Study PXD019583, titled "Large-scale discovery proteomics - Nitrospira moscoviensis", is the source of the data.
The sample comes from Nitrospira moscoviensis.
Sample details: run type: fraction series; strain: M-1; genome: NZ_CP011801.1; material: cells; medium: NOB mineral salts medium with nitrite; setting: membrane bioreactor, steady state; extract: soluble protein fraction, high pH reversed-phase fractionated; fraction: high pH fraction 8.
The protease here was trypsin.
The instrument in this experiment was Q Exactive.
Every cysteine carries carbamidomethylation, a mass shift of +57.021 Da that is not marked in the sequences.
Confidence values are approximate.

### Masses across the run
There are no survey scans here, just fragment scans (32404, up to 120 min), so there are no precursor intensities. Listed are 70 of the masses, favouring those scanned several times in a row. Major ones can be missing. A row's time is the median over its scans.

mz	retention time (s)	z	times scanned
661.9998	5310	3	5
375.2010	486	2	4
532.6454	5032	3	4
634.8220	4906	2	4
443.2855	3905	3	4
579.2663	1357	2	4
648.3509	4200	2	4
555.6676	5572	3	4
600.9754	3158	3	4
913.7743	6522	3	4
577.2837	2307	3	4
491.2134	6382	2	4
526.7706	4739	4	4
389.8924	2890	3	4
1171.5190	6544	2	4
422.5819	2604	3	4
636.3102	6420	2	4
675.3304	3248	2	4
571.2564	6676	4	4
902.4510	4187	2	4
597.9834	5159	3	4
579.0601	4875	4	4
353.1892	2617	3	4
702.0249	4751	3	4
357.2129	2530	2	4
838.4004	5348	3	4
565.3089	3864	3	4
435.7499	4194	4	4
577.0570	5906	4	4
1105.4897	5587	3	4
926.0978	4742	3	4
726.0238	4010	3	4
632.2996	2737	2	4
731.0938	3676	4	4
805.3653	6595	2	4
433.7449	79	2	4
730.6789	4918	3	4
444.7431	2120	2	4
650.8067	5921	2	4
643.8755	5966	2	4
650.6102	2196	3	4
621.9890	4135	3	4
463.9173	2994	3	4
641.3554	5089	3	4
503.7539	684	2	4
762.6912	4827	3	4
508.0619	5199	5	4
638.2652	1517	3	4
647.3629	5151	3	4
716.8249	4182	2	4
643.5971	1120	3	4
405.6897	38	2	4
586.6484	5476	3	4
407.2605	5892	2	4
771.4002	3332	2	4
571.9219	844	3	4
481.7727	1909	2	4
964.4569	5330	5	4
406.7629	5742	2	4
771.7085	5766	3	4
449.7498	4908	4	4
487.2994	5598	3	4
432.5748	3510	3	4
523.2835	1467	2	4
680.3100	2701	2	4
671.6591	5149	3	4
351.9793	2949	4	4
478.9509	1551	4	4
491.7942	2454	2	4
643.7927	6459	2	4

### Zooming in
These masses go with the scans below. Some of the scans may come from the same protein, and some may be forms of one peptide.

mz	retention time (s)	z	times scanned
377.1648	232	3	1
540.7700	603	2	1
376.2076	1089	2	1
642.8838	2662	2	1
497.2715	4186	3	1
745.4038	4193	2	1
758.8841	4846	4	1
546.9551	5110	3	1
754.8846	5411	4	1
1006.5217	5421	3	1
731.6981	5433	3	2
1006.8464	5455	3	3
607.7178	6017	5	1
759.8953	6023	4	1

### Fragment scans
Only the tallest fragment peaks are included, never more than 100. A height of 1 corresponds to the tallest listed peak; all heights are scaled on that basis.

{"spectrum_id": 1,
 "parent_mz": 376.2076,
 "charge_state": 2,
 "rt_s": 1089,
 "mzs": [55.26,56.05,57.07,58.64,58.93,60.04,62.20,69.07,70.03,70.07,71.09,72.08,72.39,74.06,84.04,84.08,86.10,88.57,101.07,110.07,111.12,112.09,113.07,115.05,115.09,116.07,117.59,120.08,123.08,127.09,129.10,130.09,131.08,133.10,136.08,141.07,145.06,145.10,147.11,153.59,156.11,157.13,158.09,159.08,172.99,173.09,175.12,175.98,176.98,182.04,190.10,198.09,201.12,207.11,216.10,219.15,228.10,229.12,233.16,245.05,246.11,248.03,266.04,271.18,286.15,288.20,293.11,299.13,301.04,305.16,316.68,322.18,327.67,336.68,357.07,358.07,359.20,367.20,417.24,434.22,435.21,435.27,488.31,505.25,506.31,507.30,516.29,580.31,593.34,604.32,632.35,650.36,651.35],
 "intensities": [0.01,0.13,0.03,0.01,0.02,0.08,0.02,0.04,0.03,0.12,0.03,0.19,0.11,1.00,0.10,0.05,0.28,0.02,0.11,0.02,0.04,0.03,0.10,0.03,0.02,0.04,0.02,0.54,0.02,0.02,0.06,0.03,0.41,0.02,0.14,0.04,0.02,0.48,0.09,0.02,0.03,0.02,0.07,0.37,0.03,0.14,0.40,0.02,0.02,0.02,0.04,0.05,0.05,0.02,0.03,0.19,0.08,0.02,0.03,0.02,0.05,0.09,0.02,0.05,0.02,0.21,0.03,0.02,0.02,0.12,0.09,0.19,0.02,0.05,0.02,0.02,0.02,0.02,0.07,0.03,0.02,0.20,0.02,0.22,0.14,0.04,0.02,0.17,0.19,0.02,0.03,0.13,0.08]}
Ion assignments: y1 +R at 175.12 | y2 +F at 322.18 | y3 +I at 435.27 | y4 +A at 506.31 | y5 +S at 593.34 | y6 +G at 650.36 | b2 +TG at 159.08 | b3 +S at 246.11 | y1-NH3 at 158.09 | y2-NH3 at 305.16 | y6-H2O at 632.35 | y6-H2O 2+ at 316.68 | b2-H2O at 141.07 | b3-H2O at 228.10 | b4-H2O at 299.13 | a1 at 74.06 | a2 at 131.08 | prec-H2O 2+ at 367.20 | int. GS at 145.06 | int. GSA-H2O at 198.09 | int. GSA at 216.10 | immonium S at 60.04 | immonium L/I at 86.10 | immonium R-NH3 at 112.09 | immonium F at 120.08
Interpretation: TGSAIFR
Confidence: near certain

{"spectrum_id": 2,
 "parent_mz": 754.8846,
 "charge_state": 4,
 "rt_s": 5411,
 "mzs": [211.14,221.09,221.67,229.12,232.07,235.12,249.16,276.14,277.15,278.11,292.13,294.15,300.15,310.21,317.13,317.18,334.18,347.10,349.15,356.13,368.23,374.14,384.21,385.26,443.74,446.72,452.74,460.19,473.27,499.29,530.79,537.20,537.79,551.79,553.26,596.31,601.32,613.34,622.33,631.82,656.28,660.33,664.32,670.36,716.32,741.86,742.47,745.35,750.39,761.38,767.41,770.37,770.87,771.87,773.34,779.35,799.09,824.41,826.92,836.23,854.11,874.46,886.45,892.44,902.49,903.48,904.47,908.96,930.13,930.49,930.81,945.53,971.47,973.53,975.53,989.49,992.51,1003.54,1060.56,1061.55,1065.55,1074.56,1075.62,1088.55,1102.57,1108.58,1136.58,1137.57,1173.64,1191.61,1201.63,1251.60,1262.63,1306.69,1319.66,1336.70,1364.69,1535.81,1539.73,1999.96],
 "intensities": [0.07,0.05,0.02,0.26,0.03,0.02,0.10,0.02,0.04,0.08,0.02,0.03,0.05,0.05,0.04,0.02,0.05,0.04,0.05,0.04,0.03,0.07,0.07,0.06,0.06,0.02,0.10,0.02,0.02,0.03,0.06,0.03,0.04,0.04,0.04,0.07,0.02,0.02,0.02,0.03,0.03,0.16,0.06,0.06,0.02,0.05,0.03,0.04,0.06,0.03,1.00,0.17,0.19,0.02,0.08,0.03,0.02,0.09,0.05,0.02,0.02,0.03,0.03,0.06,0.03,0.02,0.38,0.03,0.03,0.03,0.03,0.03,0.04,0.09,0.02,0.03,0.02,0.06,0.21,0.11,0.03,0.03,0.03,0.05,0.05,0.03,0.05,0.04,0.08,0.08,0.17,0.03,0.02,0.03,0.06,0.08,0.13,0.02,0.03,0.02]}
Ion assignments: y3 +PIR at 385.26 | y4 +N at 499.29 | y5 +N at 613.34 | y6 +G at 670.36 | y7 +P at 767.41 | y7 2+ at 384.21 | y8 +H at 904.47 | y8 2+ at 452.74 | y9 +V at 1003.54 | y10 +G at 1060.56 | y10 2+ at 530.79 | y11 +M at 1191.61 | y11 2+ at 596.31 | y12 +A at 1262.63 | y12 2+ at 631.82 | y13 +G at 1319.66 | y13 2+ at 660.33 | y14 2+ +Y at 741.86 | y15 +G at 1539.73 | y15 2+ at 770.37 | y16 2+ +I at 826.92 | y25 3+ at 930.13 | b2 +LD at 229.12 | b3 +A at 300.15 | b4 +C at 460.19 | b7 +YIR at 892.44 | b7 2+ at 446.72 | b8 +P at 989.49 | b9 +L at 1102.57 | b9 2+ at 551.79 | b10 +V at 1201.63 | b10 2+ at 601.32 | b11 +Y at 1364.69 | y3-NH3 at 368.23 | b8-H2O at 971.47 | a10 at 1173.64 | a11 at 1336.70 | prec-H2O 4+ at 750.39 | int. PL at 211.14 | int. GY at 221.09 | int. AC at 232.07 | int. HP at 235.12 | int. YI-CO at 249.16 | int. YI at 277.15 | int. GYG at 278.11 | int. YGA at 292.13 | int. GVH at 294.15 | int. PLV at 310.21 | int. GAMG at 317.13 | int. YIG at 334.18 | int. DAC at 347.10 | int. GYGA at 349.15 | int. PLVY at 473.27 | y15 2+ M+1 at 770.87
Interpretation: LDACYIRPLVYIGYGAMGVHPGNNPIR
Confidence: near certain

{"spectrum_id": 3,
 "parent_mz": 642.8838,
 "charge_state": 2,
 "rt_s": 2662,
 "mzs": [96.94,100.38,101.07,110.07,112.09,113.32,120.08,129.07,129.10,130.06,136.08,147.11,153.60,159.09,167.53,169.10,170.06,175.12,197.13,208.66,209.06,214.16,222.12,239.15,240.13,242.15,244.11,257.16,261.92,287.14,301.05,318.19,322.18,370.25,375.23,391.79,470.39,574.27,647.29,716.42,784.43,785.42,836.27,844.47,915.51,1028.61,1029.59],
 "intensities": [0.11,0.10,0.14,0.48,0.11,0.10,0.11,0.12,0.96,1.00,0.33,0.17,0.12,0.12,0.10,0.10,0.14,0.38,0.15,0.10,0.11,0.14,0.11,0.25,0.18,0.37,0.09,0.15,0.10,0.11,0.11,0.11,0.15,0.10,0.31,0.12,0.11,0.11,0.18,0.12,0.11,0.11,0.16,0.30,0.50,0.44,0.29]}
Ion assignments: y1 +R at 175.12 | y3 +TV at 375.23 | y6 +ILD at 716.42 | y8 +GA at 844.47 | y9 +A at 915.51 | y10 +I at 1028.61 | b2 +KQ at 257.16 | b3 +I at 370.25 | b2-H2O at 239.15 | b2-NH3 at 240.13 | int. IAG at 242.15 | immonium Q at 101.07 | immonium R-NH3 at 112.09
Interpretation: KQIAGAILDTVR
Confidence: near certain

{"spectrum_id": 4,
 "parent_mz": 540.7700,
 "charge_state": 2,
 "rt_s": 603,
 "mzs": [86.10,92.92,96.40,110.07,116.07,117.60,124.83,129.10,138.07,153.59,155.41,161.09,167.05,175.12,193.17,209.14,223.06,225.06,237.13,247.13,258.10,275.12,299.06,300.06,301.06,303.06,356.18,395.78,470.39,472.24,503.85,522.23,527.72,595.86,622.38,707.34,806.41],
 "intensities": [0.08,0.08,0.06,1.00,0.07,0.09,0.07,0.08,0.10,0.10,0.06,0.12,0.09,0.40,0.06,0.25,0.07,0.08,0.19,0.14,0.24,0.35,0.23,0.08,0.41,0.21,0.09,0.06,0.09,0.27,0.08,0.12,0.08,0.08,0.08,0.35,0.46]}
Ion assignments: y1 +R at 175.12 | y6 at 707.34 | y7 +V at 806.41 | y8 2+ +H at 472.24 | b2 +HH at 275.12 | b3-H2O at 356.18 | a2 at 247.13 | int. HV-CO at 209.14 | int. HV at 237.13 | immonium H at 110.07
Interpretation: HHVNVSMTR
Confidence: near certain

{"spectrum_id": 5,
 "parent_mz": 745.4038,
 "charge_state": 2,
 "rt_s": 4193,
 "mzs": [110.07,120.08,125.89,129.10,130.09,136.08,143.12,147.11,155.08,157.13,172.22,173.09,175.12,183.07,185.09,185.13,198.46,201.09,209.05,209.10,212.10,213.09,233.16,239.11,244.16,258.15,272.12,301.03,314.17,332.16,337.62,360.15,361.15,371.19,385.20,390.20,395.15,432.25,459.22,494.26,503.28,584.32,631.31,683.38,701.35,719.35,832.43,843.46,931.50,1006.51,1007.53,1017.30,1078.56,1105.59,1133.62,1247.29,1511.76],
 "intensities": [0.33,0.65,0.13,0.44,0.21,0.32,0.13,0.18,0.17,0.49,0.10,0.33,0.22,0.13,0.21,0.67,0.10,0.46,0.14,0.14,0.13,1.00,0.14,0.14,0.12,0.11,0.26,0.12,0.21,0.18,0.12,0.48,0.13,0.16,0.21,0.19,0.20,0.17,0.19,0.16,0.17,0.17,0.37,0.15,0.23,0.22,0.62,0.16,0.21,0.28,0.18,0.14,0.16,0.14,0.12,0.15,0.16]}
Ion assignments: y1 +K at 147.11 | y4 +AFE at 494.26 | y5 +H at 631.31 | y7 +VL at 843.46 | y8 +Y at 1006.51 | y9 +V at 1105.59 | b2 +LA at 185.13 | b3 +E at 314.17 | b4 +A at 385.20 | y1-H2O at 129.10 | y1-NH3 at 130.09 | y2-H2O at 258.15 | a2 at 157.13 | int. AEA at 272.12 | immonium H at 110.07 | immonium F at 120.08 | immonium Y at 136.08
Interpretation: LAEAVYVLHAFEK
Confidence: near certain
Another precursor seems to contribute: EAPDFVLTDLNEK (2+), giving b2 at 201.09 | y3 at 390.20 | y6 at 719.35 | y7 at 832.43 | y8 at 931.50 | y9 at 1078.56

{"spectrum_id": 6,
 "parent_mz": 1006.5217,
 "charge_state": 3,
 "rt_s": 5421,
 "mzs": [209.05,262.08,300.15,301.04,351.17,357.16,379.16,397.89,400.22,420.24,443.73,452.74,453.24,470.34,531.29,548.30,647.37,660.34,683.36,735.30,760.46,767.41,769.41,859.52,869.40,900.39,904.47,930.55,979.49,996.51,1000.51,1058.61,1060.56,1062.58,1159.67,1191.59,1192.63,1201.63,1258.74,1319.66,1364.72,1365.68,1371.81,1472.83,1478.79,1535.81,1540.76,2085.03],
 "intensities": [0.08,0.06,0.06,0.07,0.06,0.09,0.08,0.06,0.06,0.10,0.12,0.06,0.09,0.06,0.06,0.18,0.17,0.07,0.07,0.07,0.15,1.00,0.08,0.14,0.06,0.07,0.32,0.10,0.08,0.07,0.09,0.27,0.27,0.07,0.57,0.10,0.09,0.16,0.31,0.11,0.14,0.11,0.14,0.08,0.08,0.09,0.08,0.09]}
Ion assignments: y7 at 767.41 | y8 +H at 904.47 | y8 2+ at 452.74 | y10 +GV at 1060.56 | y11 +M at 1191.59 | y13 +GA at 1319.66 | y13 2+ at 660.34 | b3 +LDA at 300.15 | b10 at 1201.63 | prec-NH3 3+ at 1000.51 | y8 2+ M+1 at 453.24
Interpretation: LDACYIRPLVYIGYGAMGVHPGNNPIR picked at isotope +1
Confidence: very likely

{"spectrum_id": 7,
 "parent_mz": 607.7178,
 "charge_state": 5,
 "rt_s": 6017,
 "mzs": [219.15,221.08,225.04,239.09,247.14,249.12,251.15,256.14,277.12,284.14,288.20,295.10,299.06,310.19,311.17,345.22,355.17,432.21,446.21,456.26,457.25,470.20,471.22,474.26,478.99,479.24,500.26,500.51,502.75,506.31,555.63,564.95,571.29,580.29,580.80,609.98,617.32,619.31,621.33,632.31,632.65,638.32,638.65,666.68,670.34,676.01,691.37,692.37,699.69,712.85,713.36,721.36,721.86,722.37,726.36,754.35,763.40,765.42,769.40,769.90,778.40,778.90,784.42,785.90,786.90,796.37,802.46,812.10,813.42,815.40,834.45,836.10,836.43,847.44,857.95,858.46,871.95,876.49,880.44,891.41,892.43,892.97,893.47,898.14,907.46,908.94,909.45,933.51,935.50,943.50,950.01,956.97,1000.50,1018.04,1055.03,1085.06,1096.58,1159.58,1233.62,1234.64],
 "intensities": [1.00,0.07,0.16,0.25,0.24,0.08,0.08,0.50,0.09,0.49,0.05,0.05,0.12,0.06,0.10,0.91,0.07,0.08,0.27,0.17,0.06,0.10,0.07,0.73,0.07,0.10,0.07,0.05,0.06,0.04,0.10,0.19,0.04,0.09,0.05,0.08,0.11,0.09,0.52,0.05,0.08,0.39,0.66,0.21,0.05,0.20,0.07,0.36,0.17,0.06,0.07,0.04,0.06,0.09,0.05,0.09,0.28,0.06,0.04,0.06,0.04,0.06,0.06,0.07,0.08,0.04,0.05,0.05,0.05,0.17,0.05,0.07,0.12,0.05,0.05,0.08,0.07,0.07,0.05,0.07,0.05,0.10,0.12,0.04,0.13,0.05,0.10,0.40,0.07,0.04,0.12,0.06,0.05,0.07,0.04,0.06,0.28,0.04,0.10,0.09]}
Ion assignments: y2 +IR at 288.20 | y3 +G at 345.22 | y4 +E at 474.26 | y5 +F at 621.33 | y5 2+ at 311.17 | y6 +A at 692.37 | y7 +A at 763.40 | y8 +L at 876.49 | y9 +G at 933.51 | y10 +Y at 1096.58 | y11 2+ +H at 617.32 | y14 2+ +HSL at 785.90 | y15 2+ +T at 836.43 | y16 2+ +L at 892.97 | y18 2+ +HI at 1018.04 | y22 3+ at 812.10 | b2 +FV at 247.14 | y4-H2O at 456.26 | a2 at 219.15 | int. FE-CO at 249.12 | int. HI at 251.15 | int. PW-CO at 256.14 | int. FE at 277.12 | int. PW at 284.14 | int. PWA at 355.17 | int. PWAD at 470.20 | y16 2+ M+1 at 893.47
Interpretation: FVPWADANVHILTHSLHYGLAAFEGIR
Confidence: near certain

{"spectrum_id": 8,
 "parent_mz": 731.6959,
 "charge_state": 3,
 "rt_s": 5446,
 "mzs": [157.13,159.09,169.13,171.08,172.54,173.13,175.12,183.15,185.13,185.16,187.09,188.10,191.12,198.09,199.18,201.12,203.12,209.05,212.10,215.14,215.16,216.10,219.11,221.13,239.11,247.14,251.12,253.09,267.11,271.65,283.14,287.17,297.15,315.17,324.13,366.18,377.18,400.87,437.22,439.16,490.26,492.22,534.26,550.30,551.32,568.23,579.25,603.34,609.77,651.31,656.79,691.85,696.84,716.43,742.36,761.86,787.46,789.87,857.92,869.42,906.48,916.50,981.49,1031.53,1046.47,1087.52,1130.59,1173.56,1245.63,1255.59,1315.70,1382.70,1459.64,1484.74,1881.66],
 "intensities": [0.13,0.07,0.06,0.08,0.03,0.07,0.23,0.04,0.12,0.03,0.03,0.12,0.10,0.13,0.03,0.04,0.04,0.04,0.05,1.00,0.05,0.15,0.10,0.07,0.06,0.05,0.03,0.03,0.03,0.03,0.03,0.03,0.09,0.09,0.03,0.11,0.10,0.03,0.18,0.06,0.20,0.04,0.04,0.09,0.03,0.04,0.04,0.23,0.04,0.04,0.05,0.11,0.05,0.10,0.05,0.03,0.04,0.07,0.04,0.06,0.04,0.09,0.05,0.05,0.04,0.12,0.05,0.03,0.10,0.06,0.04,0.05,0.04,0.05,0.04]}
Ion assignments: y2 +PV at 215.14 | b2 +AF at 219.11 | b3 +F at 366.18 | b4 +A at 437.22 | b5 +I at 550.30 | b10 at 1087.52 | b13 2+ +PAH at 696.84 | b15 2+ +EG at 789.87 | a2 at 191.12 | int. HGE at 324.13 | int. HGED at 439.16 | immonium W at 159.09
Interpretation: AFFAIVHGEDPAHEGWLTPV
Confidence: very likely

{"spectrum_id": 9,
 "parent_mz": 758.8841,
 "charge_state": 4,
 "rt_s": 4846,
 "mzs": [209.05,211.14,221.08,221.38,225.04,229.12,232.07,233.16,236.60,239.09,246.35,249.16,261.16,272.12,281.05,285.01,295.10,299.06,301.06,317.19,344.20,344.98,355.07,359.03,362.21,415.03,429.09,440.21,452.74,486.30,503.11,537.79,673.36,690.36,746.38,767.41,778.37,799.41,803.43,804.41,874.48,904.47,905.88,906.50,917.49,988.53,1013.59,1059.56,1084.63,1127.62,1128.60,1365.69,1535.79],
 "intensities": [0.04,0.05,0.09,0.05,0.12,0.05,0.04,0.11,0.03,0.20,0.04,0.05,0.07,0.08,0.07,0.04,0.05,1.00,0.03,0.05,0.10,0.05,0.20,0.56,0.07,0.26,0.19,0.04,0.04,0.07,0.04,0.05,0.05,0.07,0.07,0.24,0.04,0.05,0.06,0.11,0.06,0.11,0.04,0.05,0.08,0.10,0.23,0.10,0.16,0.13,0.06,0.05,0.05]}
Against scan 2, the neutral mass is about 16.00 Da heavier. Recurring here: that scan's b2, y7, y8 and y8 2+. Shifted by that mass, divided by the ion's charge: scan 2's y15 2+ to 778.37.
Ion assignments: y7 at 767.41 | y8 +H at 904.47 | y8 2+ at 452.74 | y15 2+ at 778.37 | b2 +LD at 229.12 | y15-CH4SO 2+ at 746.38
Interpretation: LDACYIRPLVYIGYGAM(+15.99)GVHPGNNPIR
Confidence: toss-up

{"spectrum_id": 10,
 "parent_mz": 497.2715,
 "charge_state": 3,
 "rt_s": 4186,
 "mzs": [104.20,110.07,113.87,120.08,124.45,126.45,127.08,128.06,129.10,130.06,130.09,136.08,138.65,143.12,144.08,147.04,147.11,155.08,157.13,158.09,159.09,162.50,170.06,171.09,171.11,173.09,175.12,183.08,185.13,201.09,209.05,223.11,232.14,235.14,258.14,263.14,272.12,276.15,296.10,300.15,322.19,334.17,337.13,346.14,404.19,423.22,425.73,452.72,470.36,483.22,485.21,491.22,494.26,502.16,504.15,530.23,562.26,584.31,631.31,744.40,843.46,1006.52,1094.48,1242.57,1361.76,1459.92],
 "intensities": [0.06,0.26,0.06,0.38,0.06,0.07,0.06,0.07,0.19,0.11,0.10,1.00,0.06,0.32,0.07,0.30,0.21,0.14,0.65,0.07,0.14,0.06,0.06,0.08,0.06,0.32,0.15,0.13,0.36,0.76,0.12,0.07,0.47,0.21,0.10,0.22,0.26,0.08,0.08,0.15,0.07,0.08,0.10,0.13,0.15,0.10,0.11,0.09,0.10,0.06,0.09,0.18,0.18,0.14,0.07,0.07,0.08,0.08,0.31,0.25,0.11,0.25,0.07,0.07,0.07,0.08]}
The same neutral mass as scan 5, at another charge and at about the same time. Recurring here: that scan's b2, y1, y4, y5, y7 and y8.
Ion assignments: y1 +K at 147.11 | y2 +E at 276.15 | y3 +F at 423.22 | y4 +A at 494.26 | y5 +H at 631.31 | y6 +L at 744.40 | y7 +V at 843.46 | y8 +Y at 1006.52 | b2 +LA at 185.13 | y1-H2O at 129.10 | y1-NH3 at 130.09 | y2-H2O at 258.14 | y2-NH3 2+ at 130.06 | a2 at 157.13 | int. AEA at 272.12 | int. EAV at 300.15 | int. LHA at 322.19 | int. AVY at 334.17 | int. HAFE at 485.21 | immonium H at 110.07 | immonium F at 120.08 | immonium Y at 136.08
Interpretation: LAEAVYVLHAFEK
Confidence: near certain

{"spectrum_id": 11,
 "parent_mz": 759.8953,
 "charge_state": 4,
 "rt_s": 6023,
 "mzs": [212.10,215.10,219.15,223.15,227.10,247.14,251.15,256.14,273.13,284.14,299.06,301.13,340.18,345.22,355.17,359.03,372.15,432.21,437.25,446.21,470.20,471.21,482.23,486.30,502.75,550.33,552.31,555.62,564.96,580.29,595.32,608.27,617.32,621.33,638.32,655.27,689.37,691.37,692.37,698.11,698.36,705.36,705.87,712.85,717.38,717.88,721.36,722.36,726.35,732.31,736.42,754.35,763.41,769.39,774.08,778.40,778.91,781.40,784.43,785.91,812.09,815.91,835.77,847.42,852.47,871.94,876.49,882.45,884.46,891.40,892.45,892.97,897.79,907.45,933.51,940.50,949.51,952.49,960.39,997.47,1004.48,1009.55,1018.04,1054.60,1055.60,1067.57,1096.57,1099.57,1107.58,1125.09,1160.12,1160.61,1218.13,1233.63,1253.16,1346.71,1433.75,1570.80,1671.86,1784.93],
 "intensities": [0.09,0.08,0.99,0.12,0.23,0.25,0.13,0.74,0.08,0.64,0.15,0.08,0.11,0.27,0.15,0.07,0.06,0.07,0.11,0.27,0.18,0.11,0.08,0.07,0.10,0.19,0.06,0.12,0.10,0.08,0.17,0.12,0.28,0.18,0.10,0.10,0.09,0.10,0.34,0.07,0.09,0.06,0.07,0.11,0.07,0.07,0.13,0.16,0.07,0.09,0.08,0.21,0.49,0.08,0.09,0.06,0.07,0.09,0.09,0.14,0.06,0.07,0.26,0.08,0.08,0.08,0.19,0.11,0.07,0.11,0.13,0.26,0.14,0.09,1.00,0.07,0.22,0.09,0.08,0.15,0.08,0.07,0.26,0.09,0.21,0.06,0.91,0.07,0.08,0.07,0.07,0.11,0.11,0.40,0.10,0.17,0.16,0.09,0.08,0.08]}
Ion assignments: y3 +GIR at 345.22 | y5 +FE at 621.33 | y6 +A at 692.37 | y7 +A at 763.41 | y8 +L at 876.49 | y9 +G at 933.51 | y10 +Y at 1096.57 | y11 +H at 1233.63 | y11 2+ at 617.32 | y12 +L at 1346.71 | y13 +S at 1433.75 | y13 2+ at 717.38 | y14 +H at 1570.80 | y14 2+ at 785.91 | y15 +T at 1671.86 | y16 +L at 1784.93 | y16 2+ at 892.97 | y17 2+ +I at 949.51 | y18 2+ +H at 1018.04 | y19 2+ +V at 1067.57 | y21 2+ +AN at 1160.12 | y22 3+ +D at 812.09 | y23 3+ +A at 835.77 | y24 3+ +W at 897.79 | b2 +FV at 247.14 | y16-NH3 2+ at 884.46 | a2 at 219.15 | int. HI-CO at 223.15 | int. HI at 251.15 | int. PW-CO at 256.14 | int. HY-CO at 273.13 | int. PW at 284.14 | int. HY at 301.13 | int. PWA at 355.17 | int. ADAN at 372.15 | int. PWAD at 470.20 | y13 2+ M+1 at 717.88
Interpretation: FVPWADANVHILTHSLHYGLAAFEGIR picked at isotope +2
Confidence: likely
Alternative assignments: FVPWADAN(+0.98)VHILTHSLHYGLAAFEGIR picked at isotope +1 (long shot)

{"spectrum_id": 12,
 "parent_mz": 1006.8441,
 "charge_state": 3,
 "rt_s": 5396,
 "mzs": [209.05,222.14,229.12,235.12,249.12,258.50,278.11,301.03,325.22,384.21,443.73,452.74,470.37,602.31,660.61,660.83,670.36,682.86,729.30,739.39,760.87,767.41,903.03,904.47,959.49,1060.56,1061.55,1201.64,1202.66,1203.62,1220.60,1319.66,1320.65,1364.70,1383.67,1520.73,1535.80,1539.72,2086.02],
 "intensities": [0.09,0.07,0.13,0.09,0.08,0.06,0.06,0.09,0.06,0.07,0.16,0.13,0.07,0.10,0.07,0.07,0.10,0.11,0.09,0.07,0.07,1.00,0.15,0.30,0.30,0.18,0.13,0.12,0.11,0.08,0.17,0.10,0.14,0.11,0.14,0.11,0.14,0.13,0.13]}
Ion assignments: y6 at 670.36 | y7 +P at 767.41 | y7 2+ at 384.21 | y8 +H at 904.47 | y8 2+ at 452.74 | y10 +GV at 1060.56 | y13 +GAM at 1319.66 | y15 +GY at 1539.72 | b2 +LD at 229.12 | b10 at 1201.64 | b11 +Y at 1364.70 | b11 2+ at 682.86 | b12 2+ +I at 739.39 | int. HP at 235.12 | int. GYG at 278.11 | y13 M+1 at 1320.65
Interpretation: LDACYIRPLVYIGYGAMGVHPGNNPIR picked at isotope +2
Confidence: very likely

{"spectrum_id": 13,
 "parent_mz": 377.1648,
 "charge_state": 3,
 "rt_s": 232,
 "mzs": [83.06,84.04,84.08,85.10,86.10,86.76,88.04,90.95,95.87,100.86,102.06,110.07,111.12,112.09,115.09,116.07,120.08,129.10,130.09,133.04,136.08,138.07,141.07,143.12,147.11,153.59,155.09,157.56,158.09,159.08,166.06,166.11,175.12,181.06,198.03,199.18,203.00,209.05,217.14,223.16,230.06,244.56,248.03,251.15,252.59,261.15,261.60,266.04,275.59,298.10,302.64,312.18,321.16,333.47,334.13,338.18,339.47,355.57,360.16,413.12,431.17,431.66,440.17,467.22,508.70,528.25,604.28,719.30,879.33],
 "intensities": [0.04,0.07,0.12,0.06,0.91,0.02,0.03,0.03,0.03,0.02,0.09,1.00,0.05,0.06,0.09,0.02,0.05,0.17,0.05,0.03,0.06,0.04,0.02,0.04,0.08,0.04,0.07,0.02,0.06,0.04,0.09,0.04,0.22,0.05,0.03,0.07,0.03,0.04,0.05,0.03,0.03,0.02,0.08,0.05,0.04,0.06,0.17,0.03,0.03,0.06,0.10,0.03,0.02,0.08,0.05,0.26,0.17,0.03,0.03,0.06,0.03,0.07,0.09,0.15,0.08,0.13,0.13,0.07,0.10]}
Ion assignments: y1 +R at 175.12 | y2 +Y at 338.18 | y3 +E at 467.22 | y4 +H at 604.28 | y4 2+ at 302.64 | y5 +D at 719.30 | y5 2+ at 360.16 | y6 +C at 879.33 | y6 2+ at 440.17 | y7 2+ +H at 508.70 | y7 3+ at 339.47 | b2 +IH at 251.15 | y1-NH3 at 158.09 | y2-NH3 at 321.16 | y6-H2O 2+ at 431.17 | y6-NH3 2+ at 431.66 | a2 at 223.16 | int. HC at 298.10 | int. HCD at 413.12 | immonium E-H2O at 84.04 | immonium L/I at 86.10 | immonium D at 88.04 | immonium E at 102.06 | immonium H at 110.07 | immonium R-NH3 at 112.09 | immonium C(cam) at 133.04 | immonium Y at 136.08
Interpretation: IHCDHEYR
Confidence: near certain

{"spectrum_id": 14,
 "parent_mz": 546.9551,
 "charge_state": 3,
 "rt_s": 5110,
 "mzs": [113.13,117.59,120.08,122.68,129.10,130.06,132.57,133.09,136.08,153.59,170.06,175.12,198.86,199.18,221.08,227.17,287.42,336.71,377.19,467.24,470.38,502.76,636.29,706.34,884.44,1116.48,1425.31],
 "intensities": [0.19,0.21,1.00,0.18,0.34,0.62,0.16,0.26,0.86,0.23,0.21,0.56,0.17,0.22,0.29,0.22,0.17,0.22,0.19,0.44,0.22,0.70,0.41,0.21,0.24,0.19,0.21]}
Ion assignments: -
Interpretation: no peptide assigned

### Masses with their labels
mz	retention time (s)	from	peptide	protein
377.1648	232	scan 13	IHCDHEYR	Phage-related protein (A0A0K2GCY5)
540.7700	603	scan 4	HHVNVSMTR	ilvE
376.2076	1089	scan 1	TGSAIFR	ilvE
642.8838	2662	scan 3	KQIAGAILDTVR	ilvE
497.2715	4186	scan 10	LAEAVYVLHAFEK	Phage-related protein (A0A0K2GCY5)
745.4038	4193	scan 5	LAEAVYVLHAFEK	Phage-related protein (A0A0K2GCY5)
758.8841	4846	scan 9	LDACYIRPLVYIGYGAM(+15.99)GVHPGNNPIR (uncertain)	ilvE, if the peptide is right
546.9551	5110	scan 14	unassigned	-
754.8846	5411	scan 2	LDACYIRPLVYIGYGAMGVHPGNNPIR	ilvE
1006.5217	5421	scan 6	LDACYIRPLVYIGYGAMGVHPGNNPIR picked at isotope +1	ilvE
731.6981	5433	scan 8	AFFAIVHGEDPAHEGWLTPV	ilvE
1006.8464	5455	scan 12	LDACYIRPLVYIGYGAMGVHPGNNPIR picked at isotope +2	ilvE
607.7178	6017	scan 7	FVPWADANVHILTHSLHYGLAAFEGIR	ilvE
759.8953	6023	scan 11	FVPWADANVHILTHSLHYGLAAFEGIR picked at isotope +2 (uncertain)	ilvE

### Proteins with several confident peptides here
- Scans 1, 2, 3, 4, 6, 7, 8, 11 and 12: 6 peptides of Branched-chain-amino-acid aminotransferase (ilvE, A0A0K2GA12). These scans cover residues 14-40, 46-52, 76-87, 91-117, 148-156 and 285-304 of its 304 residues. Scan 9 may belong here too.
- Scans 5, 10 and 13: 2 peptides of Phage-related protein (NITMOv2_2030, A0A0K2GCY5). These scans cover residues 56-63 and 70-82 of its 109 residues.